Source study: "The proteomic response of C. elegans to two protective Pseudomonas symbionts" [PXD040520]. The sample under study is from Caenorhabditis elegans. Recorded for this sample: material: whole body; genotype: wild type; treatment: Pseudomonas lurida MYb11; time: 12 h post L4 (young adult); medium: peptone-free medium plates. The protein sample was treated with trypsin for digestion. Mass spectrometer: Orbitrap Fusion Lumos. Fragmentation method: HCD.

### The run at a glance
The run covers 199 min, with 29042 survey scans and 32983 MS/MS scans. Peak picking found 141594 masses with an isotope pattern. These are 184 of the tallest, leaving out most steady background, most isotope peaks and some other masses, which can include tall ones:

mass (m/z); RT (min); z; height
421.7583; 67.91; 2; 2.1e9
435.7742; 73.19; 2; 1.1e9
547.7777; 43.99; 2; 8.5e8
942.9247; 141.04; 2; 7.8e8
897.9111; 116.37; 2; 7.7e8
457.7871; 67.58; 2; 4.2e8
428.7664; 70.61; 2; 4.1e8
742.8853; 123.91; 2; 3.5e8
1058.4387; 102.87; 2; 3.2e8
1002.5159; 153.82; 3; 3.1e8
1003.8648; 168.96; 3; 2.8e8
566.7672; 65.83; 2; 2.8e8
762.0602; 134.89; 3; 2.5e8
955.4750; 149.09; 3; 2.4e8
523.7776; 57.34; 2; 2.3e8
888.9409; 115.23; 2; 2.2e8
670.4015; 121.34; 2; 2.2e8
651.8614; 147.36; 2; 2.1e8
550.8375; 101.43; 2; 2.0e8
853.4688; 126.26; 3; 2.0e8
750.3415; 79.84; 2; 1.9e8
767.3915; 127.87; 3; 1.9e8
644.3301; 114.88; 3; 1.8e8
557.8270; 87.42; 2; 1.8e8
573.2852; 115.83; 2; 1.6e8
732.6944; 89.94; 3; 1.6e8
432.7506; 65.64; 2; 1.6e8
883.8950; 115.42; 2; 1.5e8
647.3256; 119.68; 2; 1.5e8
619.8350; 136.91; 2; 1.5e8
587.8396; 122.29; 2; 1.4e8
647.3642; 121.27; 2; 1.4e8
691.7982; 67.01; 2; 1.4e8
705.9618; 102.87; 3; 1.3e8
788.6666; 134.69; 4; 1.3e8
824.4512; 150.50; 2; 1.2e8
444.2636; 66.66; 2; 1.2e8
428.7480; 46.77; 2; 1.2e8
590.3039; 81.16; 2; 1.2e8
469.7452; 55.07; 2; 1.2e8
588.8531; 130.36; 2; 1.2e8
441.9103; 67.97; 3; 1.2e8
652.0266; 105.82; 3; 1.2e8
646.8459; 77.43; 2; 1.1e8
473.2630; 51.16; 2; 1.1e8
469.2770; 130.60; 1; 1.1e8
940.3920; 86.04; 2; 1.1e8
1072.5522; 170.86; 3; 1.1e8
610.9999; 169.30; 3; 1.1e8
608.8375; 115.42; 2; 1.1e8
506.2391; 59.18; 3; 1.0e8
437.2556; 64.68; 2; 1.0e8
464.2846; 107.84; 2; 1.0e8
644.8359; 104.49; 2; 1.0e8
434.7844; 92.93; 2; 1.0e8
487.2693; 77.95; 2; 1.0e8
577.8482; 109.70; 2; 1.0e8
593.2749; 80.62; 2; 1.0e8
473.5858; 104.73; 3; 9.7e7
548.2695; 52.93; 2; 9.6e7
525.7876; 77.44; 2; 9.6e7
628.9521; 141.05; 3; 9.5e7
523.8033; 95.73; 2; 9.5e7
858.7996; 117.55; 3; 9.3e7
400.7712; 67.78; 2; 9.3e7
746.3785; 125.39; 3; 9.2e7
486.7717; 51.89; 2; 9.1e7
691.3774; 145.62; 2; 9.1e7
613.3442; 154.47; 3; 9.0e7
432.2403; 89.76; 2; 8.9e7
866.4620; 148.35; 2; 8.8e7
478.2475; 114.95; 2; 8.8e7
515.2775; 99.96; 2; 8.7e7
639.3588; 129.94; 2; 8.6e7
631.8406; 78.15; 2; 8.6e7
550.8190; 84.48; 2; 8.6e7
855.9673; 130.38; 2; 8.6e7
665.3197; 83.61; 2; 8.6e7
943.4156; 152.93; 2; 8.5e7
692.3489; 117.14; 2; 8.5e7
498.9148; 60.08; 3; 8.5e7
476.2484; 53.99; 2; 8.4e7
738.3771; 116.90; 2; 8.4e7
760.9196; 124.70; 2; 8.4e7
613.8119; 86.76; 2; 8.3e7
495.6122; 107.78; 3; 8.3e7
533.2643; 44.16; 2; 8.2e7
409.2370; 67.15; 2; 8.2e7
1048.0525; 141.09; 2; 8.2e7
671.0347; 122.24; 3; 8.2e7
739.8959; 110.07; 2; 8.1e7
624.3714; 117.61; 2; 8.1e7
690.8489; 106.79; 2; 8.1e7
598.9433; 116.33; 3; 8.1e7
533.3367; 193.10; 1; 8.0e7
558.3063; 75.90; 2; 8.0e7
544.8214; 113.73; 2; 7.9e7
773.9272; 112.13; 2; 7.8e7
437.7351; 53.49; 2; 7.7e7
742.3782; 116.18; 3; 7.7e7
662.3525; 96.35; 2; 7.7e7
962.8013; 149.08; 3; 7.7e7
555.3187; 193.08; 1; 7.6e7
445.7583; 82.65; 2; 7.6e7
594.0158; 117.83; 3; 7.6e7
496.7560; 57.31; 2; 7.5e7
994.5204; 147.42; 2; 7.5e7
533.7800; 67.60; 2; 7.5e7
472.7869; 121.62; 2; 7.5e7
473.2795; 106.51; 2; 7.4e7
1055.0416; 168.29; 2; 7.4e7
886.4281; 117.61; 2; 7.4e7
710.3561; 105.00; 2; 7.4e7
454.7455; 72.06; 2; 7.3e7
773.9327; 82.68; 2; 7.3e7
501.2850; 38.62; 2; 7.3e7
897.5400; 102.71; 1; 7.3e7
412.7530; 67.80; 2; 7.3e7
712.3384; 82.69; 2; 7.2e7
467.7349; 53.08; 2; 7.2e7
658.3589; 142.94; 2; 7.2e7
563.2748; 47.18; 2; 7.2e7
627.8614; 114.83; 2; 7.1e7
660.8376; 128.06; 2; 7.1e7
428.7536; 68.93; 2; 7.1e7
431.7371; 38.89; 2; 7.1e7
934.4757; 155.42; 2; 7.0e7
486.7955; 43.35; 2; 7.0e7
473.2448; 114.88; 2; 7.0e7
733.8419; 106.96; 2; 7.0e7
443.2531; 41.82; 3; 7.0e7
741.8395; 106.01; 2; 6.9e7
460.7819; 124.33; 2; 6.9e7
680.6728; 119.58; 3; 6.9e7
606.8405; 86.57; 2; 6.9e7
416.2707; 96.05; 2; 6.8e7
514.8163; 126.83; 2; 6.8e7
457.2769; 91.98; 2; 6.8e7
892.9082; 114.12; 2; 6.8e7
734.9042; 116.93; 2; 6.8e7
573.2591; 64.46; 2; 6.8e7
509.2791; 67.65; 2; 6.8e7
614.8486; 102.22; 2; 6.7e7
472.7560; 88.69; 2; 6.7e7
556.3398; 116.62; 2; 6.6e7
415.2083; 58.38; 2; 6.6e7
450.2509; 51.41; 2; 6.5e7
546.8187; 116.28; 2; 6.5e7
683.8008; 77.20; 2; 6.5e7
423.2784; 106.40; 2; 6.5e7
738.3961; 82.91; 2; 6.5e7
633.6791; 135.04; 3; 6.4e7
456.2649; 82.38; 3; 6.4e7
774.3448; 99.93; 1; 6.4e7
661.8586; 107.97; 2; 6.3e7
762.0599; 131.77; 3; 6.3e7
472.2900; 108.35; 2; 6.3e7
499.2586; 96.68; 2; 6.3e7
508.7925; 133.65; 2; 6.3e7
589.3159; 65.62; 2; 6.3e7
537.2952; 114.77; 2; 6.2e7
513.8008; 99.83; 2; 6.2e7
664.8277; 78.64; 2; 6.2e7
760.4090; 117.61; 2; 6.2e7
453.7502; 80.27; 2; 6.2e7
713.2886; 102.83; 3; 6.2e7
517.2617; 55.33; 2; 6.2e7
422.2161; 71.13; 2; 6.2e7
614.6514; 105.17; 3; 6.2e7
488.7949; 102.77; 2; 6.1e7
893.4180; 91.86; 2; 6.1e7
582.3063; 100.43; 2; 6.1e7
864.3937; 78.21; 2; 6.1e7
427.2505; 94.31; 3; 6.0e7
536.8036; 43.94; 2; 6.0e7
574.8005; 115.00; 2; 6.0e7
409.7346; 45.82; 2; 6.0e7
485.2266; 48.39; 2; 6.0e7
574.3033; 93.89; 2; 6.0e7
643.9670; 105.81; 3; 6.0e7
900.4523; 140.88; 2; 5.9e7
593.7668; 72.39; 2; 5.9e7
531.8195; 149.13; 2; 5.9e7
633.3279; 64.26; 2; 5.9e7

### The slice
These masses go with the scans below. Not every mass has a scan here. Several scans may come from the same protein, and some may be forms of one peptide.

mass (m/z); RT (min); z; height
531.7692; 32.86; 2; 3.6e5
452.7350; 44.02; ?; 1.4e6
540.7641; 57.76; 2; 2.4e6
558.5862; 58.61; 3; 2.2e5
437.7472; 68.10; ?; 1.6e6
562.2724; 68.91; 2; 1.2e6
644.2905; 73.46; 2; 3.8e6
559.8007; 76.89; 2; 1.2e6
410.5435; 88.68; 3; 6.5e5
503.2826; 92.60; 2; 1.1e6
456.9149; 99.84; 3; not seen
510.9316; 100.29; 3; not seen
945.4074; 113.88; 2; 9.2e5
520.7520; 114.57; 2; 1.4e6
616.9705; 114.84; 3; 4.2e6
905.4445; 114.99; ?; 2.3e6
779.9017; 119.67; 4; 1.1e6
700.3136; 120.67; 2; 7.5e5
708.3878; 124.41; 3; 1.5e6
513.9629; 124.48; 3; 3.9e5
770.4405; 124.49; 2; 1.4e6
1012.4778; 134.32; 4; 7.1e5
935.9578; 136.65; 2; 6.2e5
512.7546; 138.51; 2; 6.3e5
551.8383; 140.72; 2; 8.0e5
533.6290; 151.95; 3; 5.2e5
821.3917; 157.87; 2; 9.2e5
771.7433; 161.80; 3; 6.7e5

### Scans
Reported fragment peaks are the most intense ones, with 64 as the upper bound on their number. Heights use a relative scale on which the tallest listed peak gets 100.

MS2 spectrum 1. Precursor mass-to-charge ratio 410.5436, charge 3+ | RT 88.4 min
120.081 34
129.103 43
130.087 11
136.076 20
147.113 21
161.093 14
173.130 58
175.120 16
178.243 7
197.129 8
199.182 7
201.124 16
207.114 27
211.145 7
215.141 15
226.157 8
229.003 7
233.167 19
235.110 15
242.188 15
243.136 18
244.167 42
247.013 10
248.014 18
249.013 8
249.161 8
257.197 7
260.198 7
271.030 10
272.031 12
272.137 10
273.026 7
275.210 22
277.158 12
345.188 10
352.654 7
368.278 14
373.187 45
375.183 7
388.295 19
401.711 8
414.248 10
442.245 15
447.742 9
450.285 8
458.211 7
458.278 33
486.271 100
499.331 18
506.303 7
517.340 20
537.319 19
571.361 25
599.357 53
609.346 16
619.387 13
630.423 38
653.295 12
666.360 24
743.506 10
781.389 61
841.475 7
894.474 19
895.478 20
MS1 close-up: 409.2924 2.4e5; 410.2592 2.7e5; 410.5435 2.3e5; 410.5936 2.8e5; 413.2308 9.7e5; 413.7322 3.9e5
What each peak is: y1 = 147.113, y3 = 450.285, y4 = 537.319, y5 = 666.360, y6 = 781.389, y7 = 894.474, y7^2 = 447.742, y1-H2O = 129.103, y1-NH3 = 130.087, a2 = 161.093, imm(F) = 120.081, y7 iso1 = 895.478
Hits:
1. TSFLDESFRK | 99%
From: Dynein heavy chain, cytoplasmic (dhc-1, Q19020)

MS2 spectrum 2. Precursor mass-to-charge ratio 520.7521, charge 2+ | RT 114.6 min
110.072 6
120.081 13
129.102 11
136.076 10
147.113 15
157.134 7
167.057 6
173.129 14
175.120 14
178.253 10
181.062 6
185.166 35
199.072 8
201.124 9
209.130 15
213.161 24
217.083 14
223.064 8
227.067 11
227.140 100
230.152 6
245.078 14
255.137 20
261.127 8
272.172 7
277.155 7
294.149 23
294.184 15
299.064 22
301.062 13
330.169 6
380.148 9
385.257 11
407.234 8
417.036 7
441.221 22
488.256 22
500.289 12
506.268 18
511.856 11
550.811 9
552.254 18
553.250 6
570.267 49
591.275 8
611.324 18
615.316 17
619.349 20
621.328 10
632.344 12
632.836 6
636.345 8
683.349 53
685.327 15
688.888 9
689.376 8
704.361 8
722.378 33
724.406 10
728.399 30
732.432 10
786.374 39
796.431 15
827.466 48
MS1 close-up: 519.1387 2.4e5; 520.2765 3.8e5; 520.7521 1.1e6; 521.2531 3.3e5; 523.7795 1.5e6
What each peak is: y1 = 147.113, y2 = 294.184, y3 = 441.221, y4 = 570.267, y5 = 683.349, y6 = 796.431, b2 = 245.078, y1-H2O = 129.102, y2-NH3 = 277.155, y4-CH4SO = 506.268, y4-H2O = 552.254, y5-CH4SO = 619.349, y6-CH4SO = 732.432, b2-H2O = 227.067, a2 = 217.083, a3 = 330.169, imm(F) = 120.081
Hits:
1. EDLLEM[+15.9949]FK | 99%
From: Threonine--tRNA ligase, cytoplasmic (tars-1, P52709)

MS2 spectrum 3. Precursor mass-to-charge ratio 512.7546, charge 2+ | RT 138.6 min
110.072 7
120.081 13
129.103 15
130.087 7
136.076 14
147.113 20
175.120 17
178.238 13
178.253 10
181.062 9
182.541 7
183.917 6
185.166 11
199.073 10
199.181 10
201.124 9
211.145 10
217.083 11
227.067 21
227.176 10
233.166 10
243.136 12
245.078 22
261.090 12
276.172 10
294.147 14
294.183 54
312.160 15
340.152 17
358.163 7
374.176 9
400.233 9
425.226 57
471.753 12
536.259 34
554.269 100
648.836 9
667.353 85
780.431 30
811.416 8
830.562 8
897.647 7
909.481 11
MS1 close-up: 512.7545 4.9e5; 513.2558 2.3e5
Compared with scan 2, the neutral mass is about 16.00 Da lighter. Recurring here: scan 2's b2, y1 and y2. Shifted by that mass: scan 2's y3 to 425.226, y4 to 554.269, y5 to 667.353, y6 to 780.431.
What each peak is: y1 = 147.113, y2 = 294.183, y3 = 425.226, y4 = 554.269, y5 = 667.353, y6 = 780.431, b2 = 245.078, b3 = 358.163, y1-H2O = 129.103, y1-NH3 = 130.087, y2-H2O = 276.172, y4-H2O = 536.259, b2-H2O = 227.067, b3-H2O = 340.152, a2 = 217.083, int. LL-CO = 199.181, int. LL = 227.176, int. LE = 243.136, int. EM = 261.090, int. LEM = 374.176, imm(F) = 120.081
Hits:
1. EDLLEMFK | 99%
From: Threonine--tRNA ligase, cytoplasmic (tars-1, P52709)

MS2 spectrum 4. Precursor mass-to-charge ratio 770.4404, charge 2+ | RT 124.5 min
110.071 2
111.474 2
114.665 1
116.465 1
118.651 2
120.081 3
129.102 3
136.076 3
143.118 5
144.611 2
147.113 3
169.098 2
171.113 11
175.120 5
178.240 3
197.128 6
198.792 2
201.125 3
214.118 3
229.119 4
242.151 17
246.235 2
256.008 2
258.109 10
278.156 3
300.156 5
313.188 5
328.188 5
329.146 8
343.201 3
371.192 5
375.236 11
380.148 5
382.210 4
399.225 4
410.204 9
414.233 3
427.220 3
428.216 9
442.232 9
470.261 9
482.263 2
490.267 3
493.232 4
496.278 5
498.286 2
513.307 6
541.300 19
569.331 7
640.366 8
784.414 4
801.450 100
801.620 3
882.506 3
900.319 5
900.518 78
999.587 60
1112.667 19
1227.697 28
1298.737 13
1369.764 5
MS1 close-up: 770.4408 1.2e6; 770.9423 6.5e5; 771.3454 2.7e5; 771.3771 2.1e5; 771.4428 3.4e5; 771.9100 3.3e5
What each peak is: y1 = 175.120, y3 = 375.236, y4 = 490.267, y7 = 801.450, y8 = 900.518, y9 = 999.587, y10 = 1112.667, y11 = 1227.697, y12 = 1298.737, y13 = 1369.764, b2 = 171.113, b3 = 242.151, b4 = 313.188, b5 = 428.216, b6 = 541.300, b7 = 640.366, y8-H2O = 882.506, b5-H2O = 410.204, a2 = 143.118, a6 = 513.307, int. VP = 197.128, int. TV = 201.125, int. AAA = 214.118, int. DL = 229.119, int. AAD = 258.109, int. ADL = 300.156, int. DLV = 328.188, int. AAAD = 329.146, int. AADL = 371.192, int. ADLV = 399.225, int. PTID = 427.220
Hits:
1. VAAADLVVPTIDTVR | 99%
From: Dynein heavy chain, cytoplasmic (dhc-1, Q19020)

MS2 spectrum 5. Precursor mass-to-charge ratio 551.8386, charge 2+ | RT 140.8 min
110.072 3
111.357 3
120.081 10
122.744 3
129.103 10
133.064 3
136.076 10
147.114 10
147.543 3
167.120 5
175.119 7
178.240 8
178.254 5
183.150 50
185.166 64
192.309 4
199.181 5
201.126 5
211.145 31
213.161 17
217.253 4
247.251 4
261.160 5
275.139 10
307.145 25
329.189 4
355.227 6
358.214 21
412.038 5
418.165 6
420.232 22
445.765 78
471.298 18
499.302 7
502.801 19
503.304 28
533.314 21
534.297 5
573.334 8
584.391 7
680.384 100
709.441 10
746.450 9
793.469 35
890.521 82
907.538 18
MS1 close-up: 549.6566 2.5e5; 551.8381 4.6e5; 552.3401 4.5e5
What each peak is: y1 = 147.114, y2 = 307.145, y3 = 420.232, y4 = 533.314, y5 = 680.384, y6 = 793.469, y7 = 890.521, y7^2 = 445.765, b2 = 213.161, y1-H2O = 129.103, a2 = 185.166, int. PL-CO = 183.150, int. PL = 211.145, int. LF = 261.160, int. PLF = 358.214, int. PLFI = 471.298, imm(F) = 120.081
Hits:
1. IVPLFILC[+57.0215]K | 99%
From: Dynein heavy chain, cytoplasmic (dhc-1, Q19020)

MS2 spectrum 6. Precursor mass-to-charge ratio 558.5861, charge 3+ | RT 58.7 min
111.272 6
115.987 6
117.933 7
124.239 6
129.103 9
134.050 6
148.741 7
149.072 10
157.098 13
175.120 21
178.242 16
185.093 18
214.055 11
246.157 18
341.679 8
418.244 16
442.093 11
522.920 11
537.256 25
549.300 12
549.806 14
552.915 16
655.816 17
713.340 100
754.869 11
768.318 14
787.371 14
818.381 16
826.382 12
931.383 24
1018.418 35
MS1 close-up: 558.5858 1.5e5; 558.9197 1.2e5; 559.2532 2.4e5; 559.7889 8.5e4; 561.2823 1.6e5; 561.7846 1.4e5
What each peak is: y1 = 175.120, y4 = 418.244, y11^2 = 655.816, y12^2 = 713.340, b2-CH4SO = 185.093, precursor-CH4SO^3 = 537.256, precursor-NH3^3 = 552.915
Hits:
1. TM[+15.9949]DLDRTDYEGSVR | 85%
2. anything else | 15%
From: Dynein heavy chain, cytoplasmic (dhc-1, Q19020)

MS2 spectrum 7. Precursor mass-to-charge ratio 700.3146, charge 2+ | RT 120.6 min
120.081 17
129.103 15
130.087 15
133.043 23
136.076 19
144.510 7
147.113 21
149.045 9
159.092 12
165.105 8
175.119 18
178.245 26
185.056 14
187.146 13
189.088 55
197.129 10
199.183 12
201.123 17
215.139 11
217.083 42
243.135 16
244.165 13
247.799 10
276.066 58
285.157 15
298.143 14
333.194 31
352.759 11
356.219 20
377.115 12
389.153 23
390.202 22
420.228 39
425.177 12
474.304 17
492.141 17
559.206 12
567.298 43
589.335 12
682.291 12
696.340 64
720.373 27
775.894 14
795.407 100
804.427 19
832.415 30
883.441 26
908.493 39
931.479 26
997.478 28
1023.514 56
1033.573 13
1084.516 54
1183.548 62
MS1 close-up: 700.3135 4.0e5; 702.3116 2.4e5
What each peak is: y1 = 147.113, y2 = 333.194, y3 = 420.228, y4 = 567.298, y5 = 696.340, y6 = 795.407, y7 = 908.493, y8 = 1023.514, y9 = 1183.548, b2 = 217.083, b3 = 377.115, b4 = 492.141, y1-H2O = 129.103, y1-NH3 = 130.087, a2 = 189.088, int. C[+57.0215]D = 276.066, int. C[+57.0215]DI = 389.153, imm(F) = 120.081, imm(C(cam)) = 133.043, imm(W) = 159.092
Hits:
1. SEC[+57.0215]DIVEFSWK | 99%
From: Dynein heavy chain, cytoplasmic (dhc-1, Q19020)

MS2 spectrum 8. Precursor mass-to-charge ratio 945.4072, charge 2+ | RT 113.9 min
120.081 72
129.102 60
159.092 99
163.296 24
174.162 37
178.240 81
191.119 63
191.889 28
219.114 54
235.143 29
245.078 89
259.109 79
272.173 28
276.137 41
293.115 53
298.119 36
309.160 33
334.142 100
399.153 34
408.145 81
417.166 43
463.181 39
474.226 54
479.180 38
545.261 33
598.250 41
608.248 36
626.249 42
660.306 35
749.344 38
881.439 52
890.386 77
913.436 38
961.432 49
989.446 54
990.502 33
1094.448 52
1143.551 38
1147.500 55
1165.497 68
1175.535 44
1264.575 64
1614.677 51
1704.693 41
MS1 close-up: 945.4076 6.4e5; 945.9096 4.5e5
What each peak is: y2 = 276.137, y6 = 749.344, y9 = 1094.448, y10 = 1165.497, y11 = 1264.575, b2 = 219.114, b3 = 334.142, b4 = 463.181, b5 = 626.249, b14 = 1614.677, y8-H2O = 961.432, y10-H2O = 1147.500, a2 = 191.119, a5 = 598.250, int. ADEY = 479.180, imm(F) = 120.081, imm(W) = 159.092
Hits:
1. FADEYVADTEKSEEWA | 99%
From: Threonine--tRNA ligase, cytoplasmic (tars-1, P52709)

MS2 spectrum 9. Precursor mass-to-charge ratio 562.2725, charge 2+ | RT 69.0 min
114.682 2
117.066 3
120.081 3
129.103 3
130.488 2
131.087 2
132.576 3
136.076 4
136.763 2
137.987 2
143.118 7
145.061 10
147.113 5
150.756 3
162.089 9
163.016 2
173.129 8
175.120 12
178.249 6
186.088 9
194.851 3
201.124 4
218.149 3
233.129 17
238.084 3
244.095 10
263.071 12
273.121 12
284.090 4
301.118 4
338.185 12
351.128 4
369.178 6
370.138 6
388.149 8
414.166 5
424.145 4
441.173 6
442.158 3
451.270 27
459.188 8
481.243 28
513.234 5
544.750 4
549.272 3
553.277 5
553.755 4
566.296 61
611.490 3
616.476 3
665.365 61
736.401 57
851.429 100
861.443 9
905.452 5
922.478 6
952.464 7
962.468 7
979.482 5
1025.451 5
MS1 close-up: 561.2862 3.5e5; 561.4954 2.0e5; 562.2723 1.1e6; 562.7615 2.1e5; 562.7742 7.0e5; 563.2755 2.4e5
What each peak is: y1 = 175.120, y2 = 338.185, y3 = 451.270, y4 = 566.296, y5 = 665.365, y6 = 736.401, y7 = 851.429, y8 = 979.482, b2 = 145.061, b3 = 273.121, b4 = 388.149, b5 = 459.188, y4-NH3 = 549.272, y8-NH3 = 962.468, y8-H2O^2 = 481.243, b4-H2O = 370.138, b5-H2O = 441.173, b5-NH3 = 442.158, a2 = 117.066, precursor-H2O^2 = 553.277, precursor-NH3^2 = 553.755, int. GQ = 186.088, int. QD = 244.095, int. GQD = 301.118, imm(Y) = 136.076
Hits:
1. SGQDAVDLYR | 99%
From: Dynein heavy chain, cytoplasmic (dhc-1, Q19020)

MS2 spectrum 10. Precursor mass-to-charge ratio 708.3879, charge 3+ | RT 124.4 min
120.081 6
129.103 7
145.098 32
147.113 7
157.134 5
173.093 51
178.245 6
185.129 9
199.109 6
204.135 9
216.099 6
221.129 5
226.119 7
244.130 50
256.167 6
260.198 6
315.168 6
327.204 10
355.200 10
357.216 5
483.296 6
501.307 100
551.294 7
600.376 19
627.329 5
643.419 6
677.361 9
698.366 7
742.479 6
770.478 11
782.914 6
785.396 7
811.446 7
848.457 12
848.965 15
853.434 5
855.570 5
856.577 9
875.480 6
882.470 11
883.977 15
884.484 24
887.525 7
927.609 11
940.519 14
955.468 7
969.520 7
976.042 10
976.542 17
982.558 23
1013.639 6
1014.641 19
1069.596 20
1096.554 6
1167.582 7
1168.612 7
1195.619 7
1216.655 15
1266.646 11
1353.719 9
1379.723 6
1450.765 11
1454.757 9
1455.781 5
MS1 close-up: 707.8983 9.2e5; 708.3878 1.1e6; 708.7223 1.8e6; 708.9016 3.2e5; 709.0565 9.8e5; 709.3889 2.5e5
What each peak is: y1 = 147.113, y2 = 260.198, y5 = 501.307, y6 = 600.376, y8 = 770.478, y10 = 982.558, y11 = 1069.596, y12 = 1216.655, y13 = 1353.719, y13^2 = 677.361, y14 = 1454.757, y16^2 = 848.457, y17^2 = 883.977, y18^2 = 940.519, y19^2 = 976.042, b2 = 173.093, b3 = 244.130, b4 = 357.216, y1-H2O = 129.103, y5-H2O = 483.296, y15-H2O^2 = 782.914, b3-H2O = 226.119, a2 = 145.098, int. AL-CO = 157.134, int. AL = 185.129, int. AAL = 256.167, int. AALA = 327.204, int. PGSL = 355.200, imm(F) = 120.081, y16^2 iso1 = 848.965, y17^2 iso1 = 884.484, y19^2 iso1 = 976.542
Hits:
1. TAALALQTHFSPDGIVPGSLK | 99%
From: Dynein heavy chain, cytoplasmic (dhc-1, Q19020)
Probably co-isolated: SGEQSALVNVLIGK, 2+, precursor 707.90. Ions: y2 = 204.135, y6 = 643.419, y7 = 742.479, y8 = 855.570, y10 = 1013.639

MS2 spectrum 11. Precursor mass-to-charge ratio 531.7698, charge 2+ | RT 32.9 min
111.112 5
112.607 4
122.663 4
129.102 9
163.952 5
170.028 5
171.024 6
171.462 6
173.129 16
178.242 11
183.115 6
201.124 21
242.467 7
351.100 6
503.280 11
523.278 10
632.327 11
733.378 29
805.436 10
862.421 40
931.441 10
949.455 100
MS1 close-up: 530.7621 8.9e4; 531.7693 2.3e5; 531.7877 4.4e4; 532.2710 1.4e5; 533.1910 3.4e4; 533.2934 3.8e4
What each peak is: y4 = 503.280, y5 = 632.327, y6 = 733.378, y7 = 862.421, y8 = 949.455, b2 = 201.124, y1-H2O = 129.102, y8-H2O = 931.441, b2-H2O = 183.115, a2 = 173.129
Hits:
1. ISETEEQVK | 99%
From: Dynein heavy chain, cytoplasmic (dhc-1, Q19020)

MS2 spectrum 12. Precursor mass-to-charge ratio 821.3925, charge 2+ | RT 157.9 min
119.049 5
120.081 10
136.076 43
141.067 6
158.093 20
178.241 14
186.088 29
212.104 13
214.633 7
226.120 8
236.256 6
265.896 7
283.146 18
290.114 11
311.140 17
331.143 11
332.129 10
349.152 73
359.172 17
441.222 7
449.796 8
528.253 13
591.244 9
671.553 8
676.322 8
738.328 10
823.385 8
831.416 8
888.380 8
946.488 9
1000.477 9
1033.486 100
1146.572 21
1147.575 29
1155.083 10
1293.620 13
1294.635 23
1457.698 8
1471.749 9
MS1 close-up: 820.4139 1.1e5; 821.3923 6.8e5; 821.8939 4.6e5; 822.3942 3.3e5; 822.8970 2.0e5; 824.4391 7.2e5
What each peak is: y3 = 441.222, y4 = 528.253, y8 = 1033.486, y9 = 1146.572, b2 = 186.088, b3 = 349.152, b3-H2O = 331.143, b3-NH3 = 332.129, a2 = 158.093, int. PN = 212.104, int. YF-CO = 283.146, int. YF = 311.140, int. PNF = 359.172, imm(F) = 120.081, imm(Y) = 136.076, y9 iso1 = 1147.575
Hits:
1. NAYFLPNFFSYMK | 99%
From: Mitochondrial carrier (mtch-1, H2KYJ5)

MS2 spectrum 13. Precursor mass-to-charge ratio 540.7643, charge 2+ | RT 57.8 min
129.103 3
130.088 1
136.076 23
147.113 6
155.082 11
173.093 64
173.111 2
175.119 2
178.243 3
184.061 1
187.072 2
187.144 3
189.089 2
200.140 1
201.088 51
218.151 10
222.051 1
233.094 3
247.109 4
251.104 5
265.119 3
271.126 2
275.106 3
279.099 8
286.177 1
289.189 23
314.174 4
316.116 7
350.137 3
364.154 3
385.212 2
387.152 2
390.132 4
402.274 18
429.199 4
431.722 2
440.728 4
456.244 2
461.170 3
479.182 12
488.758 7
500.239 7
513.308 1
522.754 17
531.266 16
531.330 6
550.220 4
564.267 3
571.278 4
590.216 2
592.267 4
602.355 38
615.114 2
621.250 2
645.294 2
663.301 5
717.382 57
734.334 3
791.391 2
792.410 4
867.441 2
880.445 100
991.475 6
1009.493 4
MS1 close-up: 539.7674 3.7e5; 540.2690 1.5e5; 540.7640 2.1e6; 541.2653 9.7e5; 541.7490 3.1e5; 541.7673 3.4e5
What each peak is: y1 = 147.113, y2 = 218.151, y3 = 289.189, y4 = 402.274, y6 = 602.355, y7 = 717.382, y8 = 880.445, y8^2 = 440.728, y9 = 1009.493, b2 = 201.088, b3 = 364.154, b4 = 479.182, b5 = 550.220, y1-H2O = 129.103, y1-NH3 = 130.088, y2-H2O = 200.140, y5-H2O = 513.308, y8-H2O^2 = 431.722, y9-H2O = 991.475, b4-H2O = 461.170, a2 = 173.093, int. DA = 187.072, int. YD-CO = 251.104, int. YD = 279.099, int. AEI = 314.174, int. DAE = 316.116, int. YDA = 350.137, int. AEIA = 385.212, int. DAEI = 429.199, imm(Y) = 136.076
Hits:
1. AEYDAEIAAK | 99%
From: Threonine--tRNA ligase, cytoplasmic (tars-1, P52709)

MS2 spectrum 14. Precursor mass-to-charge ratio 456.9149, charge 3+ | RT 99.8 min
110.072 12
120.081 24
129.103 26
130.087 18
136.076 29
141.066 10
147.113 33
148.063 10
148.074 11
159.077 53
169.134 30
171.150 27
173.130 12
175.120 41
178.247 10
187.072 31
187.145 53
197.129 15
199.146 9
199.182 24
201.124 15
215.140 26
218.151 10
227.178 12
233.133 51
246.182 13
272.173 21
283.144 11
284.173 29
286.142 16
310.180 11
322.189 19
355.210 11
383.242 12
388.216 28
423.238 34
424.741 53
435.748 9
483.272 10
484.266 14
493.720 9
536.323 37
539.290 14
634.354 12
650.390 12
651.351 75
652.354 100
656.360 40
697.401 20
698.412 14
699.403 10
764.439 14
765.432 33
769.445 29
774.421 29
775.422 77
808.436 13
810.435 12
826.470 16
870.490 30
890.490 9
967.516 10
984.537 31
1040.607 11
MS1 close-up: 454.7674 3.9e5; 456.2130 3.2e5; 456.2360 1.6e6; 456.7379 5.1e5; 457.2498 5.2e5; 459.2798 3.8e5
What each peak is: y1 = 147.113, y2 = 284.173, y3 = 383.242, y5 = 656.360, y6 = 769.445, y7 = 870.490, y7^2 = 435.748, y8 = 984.537, b2 = 187.072, b3 = 286.142, y1-H2O = 129.103, y1-NH3 = 130.087, y8-NH3 = 967.516, a2 = 159.077, imm(H) = 110.072
Hits:
1. DAVVNTLC[+57.0215]LVHK | 99%
From: Dynein heavy chain, cytoplasmic (dhc-1, Q19020)
Probably co-isolated: M[+15.9949]LDITFR, 2+, precursor 456.24. Ions: y1 = 175.120, y2 = 322.189, y3 = 423.238, y4 = 536.323, y5 = 651.351, y6 = 764.439

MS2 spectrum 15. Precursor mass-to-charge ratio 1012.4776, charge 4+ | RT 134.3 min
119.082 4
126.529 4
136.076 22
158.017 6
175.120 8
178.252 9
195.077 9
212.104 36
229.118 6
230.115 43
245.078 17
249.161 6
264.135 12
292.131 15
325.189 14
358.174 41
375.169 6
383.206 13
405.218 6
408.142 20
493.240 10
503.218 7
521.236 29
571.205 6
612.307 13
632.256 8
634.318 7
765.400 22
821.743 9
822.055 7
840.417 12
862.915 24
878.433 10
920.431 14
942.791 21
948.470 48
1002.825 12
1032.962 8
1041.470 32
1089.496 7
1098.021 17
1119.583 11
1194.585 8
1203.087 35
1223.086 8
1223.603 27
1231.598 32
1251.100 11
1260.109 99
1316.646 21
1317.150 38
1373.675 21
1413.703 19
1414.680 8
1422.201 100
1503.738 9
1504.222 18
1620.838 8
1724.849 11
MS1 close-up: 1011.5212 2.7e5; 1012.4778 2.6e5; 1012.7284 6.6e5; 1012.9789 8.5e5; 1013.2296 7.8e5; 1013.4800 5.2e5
What each peak is: y1 = 175.120, y6 = 765.400, y6^2 = 383.206, y10 = 1223.603, y10^2 = 612.307, y14^2 = 862.915, y15^2 = 920.431, y18^2 = 1098.021, y20^2 = 1203.087, y21^2 = 1231.598, y22^2 = 1260.109, y22^3 = 840.417, y23^2 = 1316.646, y24^2 = 1373.675, y25^2 = 1422.201, y25^3 = 948.470, y26^2 = 1503.738, y26^3 = 1002.825, b2 = 230.115, b3 = 358.174, b4 = 521.236, b5 = 634.318, y17-NH3^2 = 1032.962, y18-NH3^2 = 1089.496, y20-NH3^2 = 1194.585, y21-NH3^2 = 1223.086, y22-H2O^2 = 1251.100, b2-H2O = 212.104, a4 = 493.240, int. ID = 229.118, int. DE = 245.078, int. QY-CO = 264.135, int. QY = 292.131, int. PNI = 325.189, int. YPN = 375.169, int. QYI = 405.218, int. DEY = 408.142, int. DEYY = 571.205, imm(Y) = 136.076, y23^2 iso1 = 1317.150
Hits:
1. TQQYIDEYYPNIGGPLLNQDKEEDELTDAESFRR | 99%
From: Mitochondrial carrier (mtch-1, H2KYJ5)

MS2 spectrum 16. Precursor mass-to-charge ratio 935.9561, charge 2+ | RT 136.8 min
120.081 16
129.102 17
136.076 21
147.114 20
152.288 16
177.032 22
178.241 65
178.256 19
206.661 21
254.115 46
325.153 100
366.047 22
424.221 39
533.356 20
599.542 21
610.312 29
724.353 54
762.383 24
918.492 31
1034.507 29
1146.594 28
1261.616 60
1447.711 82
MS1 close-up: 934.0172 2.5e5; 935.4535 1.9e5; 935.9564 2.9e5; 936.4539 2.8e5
What each peak is: y1 = 147.114, y7 = 762.383, y8 = 918.492, y10 = 1146.594, y11 = 1261.616, y12 = 1447.711, y12^2 = 724.353, b3 = 254.115, b4 = 325.153, b5 = 424.221, b6 = 610.312, y1-H2O = 129.102, imm(F) = 120.081
Hits:
1. VN[-17.0265]GAVWDLDRPFEGNAK | 70%
2. anything else | 30%
From: Threonine--tRNA ligase, cytoplasmic (tars-1, P52709), if the peptide is right

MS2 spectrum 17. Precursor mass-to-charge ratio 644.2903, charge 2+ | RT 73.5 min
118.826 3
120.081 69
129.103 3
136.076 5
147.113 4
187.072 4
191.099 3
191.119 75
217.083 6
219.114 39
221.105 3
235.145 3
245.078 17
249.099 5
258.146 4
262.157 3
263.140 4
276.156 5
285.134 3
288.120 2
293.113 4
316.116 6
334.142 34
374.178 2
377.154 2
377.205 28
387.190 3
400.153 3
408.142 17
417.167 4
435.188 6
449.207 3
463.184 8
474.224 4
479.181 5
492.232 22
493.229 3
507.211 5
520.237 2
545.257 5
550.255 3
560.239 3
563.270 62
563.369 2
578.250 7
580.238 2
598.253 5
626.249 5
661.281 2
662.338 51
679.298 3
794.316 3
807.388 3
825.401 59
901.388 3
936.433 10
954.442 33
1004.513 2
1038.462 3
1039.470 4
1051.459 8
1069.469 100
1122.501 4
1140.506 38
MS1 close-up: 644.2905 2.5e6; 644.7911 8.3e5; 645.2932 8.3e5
Compared with scan 8, this peptide measures about 602.23 Da lighter. Recurring here: that scan's b2, b3, b4 and b5. Shifted by that mass: scan 8's y6 to 147.113 (y1 here), y10 to 563.270 (y5 here), y11 to 662.338 (y6 here).
What each peak is: y1 = 147.113, y2 = 276.156, y3 = 377.205, y4 = 492.232, y5 = 563.270, y6 = 662.338, y7 = 825.401, y8 = 954.442, y9 = 1069.469, y10 = 1140.506, b2 = 219.114, b3 = 334.142, b4 = 463.184, b5 = 626.249, y1-H2O = 129.103, y2-H2O = 258.146, y4-H2O = 474.224, y5-H2O = 545.257, y7-H2O = 807.388, y8-H2O = 936.433, y9-H2O = 1051.459, y10-H2O = 1122.501, a2 = 191.119, a4 = 435.188, a5 = 598.253, int. AD = 187.072, int. DT = 217.083, int. YV-CO = 235.145, int. DE = 245.078, int. YV = 263.140, int. ADT = 288.120, int. EY = 293.113, int. ADE = 316.116, int. VADT = 387.190, int. DEY = 408.142, int. YVAD = 449.207, int. ADEY = 479.181, int. DEYV = 507.211, imm(F) = 120.081, imm(Y) = 136.076
Hits:
1. FADEYVADTEK | 99%
From: Threonine--tRNA ligase, cytoplasmic (tars-1, P52709)

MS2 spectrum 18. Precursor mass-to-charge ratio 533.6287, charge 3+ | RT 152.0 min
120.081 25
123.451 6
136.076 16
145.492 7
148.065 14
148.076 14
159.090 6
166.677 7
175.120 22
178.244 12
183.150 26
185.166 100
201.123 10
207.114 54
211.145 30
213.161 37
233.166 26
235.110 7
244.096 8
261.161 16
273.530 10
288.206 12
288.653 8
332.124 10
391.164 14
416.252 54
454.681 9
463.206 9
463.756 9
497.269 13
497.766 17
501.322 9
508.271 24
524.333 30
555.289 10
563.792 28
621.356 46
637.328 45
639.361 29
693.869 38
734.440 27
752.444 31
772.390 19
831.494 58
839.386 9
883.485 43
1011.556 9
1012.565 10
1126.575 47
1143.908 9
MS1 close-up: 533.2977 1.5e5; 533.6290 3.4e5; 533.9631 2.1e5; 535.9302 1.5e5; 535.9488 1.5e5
What each peak is: y1 = 175.120, y2 = 288.206, y4 = 524.333, y5 = 639.361, y6 = 752.444, y7 = 883.485, y8 = 1011.556, y9 = 1126.575, y9^2 = 563.792, y10^2 = 637.328, y11^2 = 693.869, b2 = 213.161, y5-H2O = 621.356, y6-H2O = 734.440, y8-H2O^2 = 497.269, y8-NH3^2 = 497.766, a2 = 185.166, int. LF-CO = 233.166, int. DQ = 244.096, int. LF = 261.161, int. FDQ = 391.164, imm(F) = 120.081, y8 iso1 = 1012.565
Hits:
1. LVLFDQMLDHVLR | 99%
From: Dynein heavy chain, cytoplasmic (dhc-1, Q19020)

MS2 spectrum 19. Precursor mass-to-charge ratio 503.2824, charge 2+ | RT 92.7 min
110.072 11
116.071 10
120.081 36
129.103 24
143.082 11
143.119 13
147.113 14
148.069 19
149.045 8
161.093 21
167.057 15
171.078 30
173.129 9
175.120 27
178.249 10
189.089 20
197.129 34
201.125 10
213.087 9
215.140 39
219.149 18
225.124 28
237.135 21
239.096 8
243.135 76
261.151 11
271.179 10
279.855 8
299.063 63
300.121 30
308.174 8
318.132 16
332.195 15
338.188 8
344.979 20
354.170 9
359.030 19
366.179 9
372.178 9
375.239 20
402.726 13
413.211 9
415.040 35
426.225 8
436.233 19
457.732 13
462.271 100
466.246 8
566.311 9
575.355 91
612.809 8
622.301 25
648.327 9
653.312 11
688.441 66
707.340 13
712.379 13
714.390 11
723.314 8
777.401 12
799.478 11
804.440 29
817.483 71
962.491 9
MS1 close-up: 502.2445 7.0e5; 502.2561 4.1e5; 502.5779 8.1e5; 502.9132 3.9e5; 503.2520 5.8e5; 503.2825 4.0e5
What each peak is: y1 = 175.120, y3 = 375.239, y4 = 462.271, y5 = 575.355, y6 = 688.441, y7 = 817.483, b2 = 189.089, b3 = 318.132, y2-NH3 = 271.179, y7-H2O = 799.478, b2-H2O = 171.078, b3-H2O = 300.121, a2 = 161.093
Hits:
1. STELLSSLR | 99%
From: Dynein heavy chain, cytoplasmic (dhc-1, Q19020)

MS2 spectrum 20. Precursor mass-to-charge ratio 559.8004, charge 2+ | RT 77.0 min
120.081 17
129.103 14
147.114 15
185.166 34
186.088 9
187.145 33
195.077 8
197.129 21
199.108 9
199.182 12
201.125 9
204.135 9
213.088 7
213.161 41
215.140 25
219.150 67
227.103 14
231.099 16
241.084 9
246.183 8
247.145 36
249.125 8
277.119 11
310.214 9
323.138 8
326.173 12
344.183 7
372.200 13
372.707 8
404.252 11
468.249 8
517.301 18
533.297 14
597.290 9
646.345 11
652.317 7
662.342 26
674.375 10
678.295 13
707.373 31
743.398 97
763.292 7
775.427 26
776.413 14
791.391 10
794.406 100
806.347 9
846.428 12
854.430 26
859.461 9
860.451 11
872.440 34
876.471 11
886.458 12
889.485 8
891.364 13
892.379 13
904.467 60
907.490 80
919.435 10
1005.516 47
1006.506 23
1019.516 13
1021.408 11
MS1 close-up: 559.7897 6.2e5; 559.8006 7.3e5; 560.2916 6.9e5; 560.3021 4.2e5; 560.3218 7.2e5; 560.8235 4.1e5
What each peak is: y1 = 147.114, y2 = 204.135, y4 = 404.252, y5 = 533.297, y6 = 662.342, y7 = 775.427, y8 = 904.467, y9 = 1005.516, b2 = 215.140, b3 = 344.183, y1-H2O = 129.103, y8-H2O = 886.458, b2-H2O = 197.129, b3-H2O = 326.173, a2 = 187.145
Hits:
1. ITELEESIGK | 99%
From: Dynein heavy chain, cytoplasmic (dhc-1, Q19020)
Probably co-isolated: VFEPELQEK, 2+, precursor 559.79. Ions: b2 = 247.145, y4 = 517.301, y5 = 646.345, y6 = 743.398, y7 = 872.440, y8 = 1019.516

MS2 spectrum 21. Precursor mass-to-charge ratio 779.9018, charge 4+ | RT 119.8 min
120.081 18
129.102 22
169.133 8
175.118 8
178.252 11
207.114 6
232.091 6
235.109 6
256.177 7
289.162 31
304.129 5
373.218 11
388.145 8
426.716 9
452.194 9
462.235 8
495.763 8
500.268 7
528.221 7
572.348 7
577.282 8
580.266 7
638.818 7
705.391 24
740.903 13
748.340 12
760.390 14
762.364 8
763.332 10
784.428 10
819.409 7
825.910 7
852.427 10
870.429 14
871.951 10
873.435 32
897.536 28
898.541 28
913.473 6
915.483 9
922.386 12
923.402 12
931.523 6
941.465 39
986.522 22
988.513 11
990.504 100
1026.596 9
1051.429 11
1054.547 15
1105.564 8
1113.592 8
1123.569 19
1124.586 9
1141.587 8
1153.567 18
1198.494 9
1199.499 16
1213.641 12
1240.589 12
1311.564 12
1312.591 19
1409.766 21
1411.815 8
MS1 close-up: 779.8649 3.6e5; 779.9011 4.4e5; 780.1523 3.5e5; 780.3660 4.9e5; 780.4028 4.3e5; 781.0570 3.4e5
What each peak is: y1 = 175.118, y3 = 373.218, y5 = 572.348, y8 = 873.435, y9 = 986.522, y11 = 1213.641, y13 = 1409.766, y13^2 = 705.391, y14^2 = 740.903, y15^2 = 784.428, y19^2 = 988.513, b2 = 256.177, b8 = 870.429, b9 = 941.465, b10 = 1054.547, b11 = 1141.587, b2-NH3^2 = 120.081, b8-H2O = 852.427, b8-H2O^2 = 426.716, b9-H2O^2 = 462.235, b11-H2O = 1123.569, a9 = 913.473, a11 = 1113.592
Hits:
1. RVPLDSDSAISFSSSSAPVNLIGEDAKPTR | 90%
From: Dynein heavy chain, cytoplasmic (dhc-1, Q19020)

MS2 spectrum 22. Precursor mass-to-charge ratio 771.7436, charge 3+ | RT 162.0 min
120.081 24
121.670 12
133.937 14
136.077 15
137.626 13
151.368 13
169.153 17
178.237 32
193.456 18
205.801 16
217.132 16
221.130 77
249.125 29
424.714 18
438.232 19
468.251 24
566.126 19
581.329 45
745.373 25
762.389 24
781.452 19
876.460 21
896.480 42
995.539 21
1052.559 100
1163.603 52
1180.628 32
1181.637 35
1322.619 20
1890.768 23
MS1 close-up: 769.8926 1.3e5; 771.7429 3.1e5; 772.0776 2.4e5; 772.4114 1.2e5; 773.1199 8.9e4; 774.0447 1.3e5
What each peak is: y4 = 468.251, y5 = 581.329, y7 = 781.452, y8 = 896.480, y9 = 995.539, y10 = 1052.559, y11 = 1180.628, b2 = 249.125, b8 = 762.389, y11-NH3 = 1163.603, a2 = 221.130, imm(F) = 120.081, imm(Y) = 136.077, y11 iso1 = 1181.637
Hits:
1. TFASVNAALASVQGVDSLLASYK at M+1 | 90%
From: Dynein heavy chain, cytoplasmic (dhc-1, Q19020)

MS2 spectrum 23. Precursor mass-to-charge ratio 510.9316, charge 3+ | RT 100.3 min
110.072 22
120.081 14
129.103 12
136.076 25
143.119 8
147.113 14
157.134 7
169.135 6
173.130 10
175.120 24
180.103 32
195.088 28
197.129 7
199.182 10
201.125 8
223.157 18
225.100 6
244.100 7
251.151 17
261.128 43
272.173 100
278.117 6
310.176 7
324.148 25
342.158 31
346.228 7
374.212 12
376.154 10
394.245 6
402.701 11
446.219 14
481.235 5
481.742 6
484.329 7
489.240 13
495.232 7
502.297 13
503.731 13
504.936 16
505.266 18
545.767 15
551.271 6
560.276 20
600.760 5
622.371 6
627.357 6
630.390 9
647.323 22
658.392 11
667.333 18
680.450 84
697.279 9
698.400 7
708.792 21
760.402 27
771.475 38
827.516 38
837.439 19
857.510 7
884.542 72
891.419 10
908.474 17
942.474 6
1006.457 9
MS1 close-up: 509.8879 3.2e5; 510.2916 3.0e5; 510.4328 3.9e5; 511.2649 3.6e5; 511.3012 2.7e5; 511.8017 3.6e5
What each peak is: y1 = 147.113, y2 = 310.176, y5 = 667.333, y6^2 = 402.701, y7 = 891.419, y7^2 = 446.219, y8 = 1006.457, y8^2 = 503.731, y9^2 = 560.276, y1-H2O = 129.103, y9-H2O^2 = 551.271, b4-H2O = 394.245, b6-H2O = 622.371, b9-H2O^2 = 481.235, b9-NH3^2 = 481.742, b10-H2O^2 = 545.767, precursor-H2O^3 = 504.936, precursor-NH3^3 = 505.266, imm(H) = 110.072, imm(Y) = 136.076
Hits:
1. QGLILDSHDELYK | 99%
From: Dynein heavy chain, cytoplasmic (dhc-1, Q19020)

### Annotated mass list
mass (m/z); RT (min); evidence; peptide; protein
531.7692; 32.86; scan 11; ISETEEQVK; dhc-1
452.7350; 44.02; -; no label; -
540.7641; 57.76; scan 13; AEYDAEIAAK; tars-1
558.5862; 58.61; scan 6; TM[+15.9949]DLDRTDYEGSVR; dhc-1
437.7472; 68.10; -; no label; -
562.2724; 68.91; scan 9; SGQDAVDLYR; dhc-1
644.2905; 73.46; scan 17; FADEYVADTEK; tars-1
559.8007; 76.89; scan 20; ITELEESIGK; dhc-1
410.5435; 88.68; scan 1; TSFLDESFRK; dhc-1
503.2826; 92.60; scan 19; STELLSSLR; dhc-1
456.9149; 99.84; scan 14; DAVVNTLC[+57.0215]LVHK; dhc-1
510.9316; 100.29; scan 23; QGLILDSHDELYK; dhc-1
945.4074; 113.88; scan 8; FADEYVADTEKSEEWA; tars-1
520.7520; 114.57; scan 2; EDLLEM[+15.9949]FK; tars-1
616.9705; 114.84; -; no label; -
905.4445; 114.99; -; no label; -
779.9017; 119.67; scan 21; RVPLDSDSAISFSSSSAPVNLIGEDAKPTR; dhc-1
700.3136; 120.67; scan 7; SEC[+57.0215]DIVEFSWK; dhc-1
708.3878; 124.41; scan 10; TAALALQTHFSPDGIVPGSLK; dhc-1
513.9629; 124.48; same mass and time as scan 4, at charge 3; VAAADLVVPTIDTVR; dhc-1
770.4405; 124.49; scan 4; VAAADLVVPTIDTVR; dhc-1
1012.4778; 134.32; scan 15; TQQYIDEYYPNIGGPLLNQDKEEDELTDAESFRR; mtch-1
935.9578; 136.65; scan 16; VN[-17.0265]GAVWDLDRPFEGNAK (uncertain); tars-1, if the peptide is right
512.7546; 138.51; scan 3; EDLLEMFK; tars-1
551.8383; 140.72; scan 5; IVPLFILC[+57.0215]K; dhc-1
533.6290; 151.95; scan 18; LVLFDQMLDHVLR; dhc-1
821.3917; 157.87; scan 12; NAYFLPNFFSYMK; mtch-1
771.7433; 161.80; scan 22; TFASVNAALASVQGVDSLLASYK at M+1; dhc-1

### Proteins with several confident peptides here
- Scans 1, 4, 5, 6, 7, 9, 10, 11, 14, 18, 19, 20, 21, 22 and 23: 15 peptides of Dynein heavy chain, cytoplasmic (dhc-1, Q19020). These scans cover residues 766-788, 1149-1158, 2019-2027, 2323-2352, 2359-2379, 2504-2518, 2852-2864, 2983-2995, 3055-3068, 3084-3095, 3151-3159, 3380-3389, 3418-3426, 3555-3564 and 4511-4521 of its 4568 residues.
- Scans 2, 3, 8, 13 and 17: 4 peptides of Threonine--tRNA ligase, cytoplasmic (tars-1, P52709). These scans cover residues 68-77, 223-230 and 710-725 of its 725 residues. Scan 16 may belong here too.
- Scans 12 and 15: 2 peptides of Mitochondrial carrier (mtch-1, H2KYJ5). These scans cover residues 65-77 and 109-142 of its 342 residues.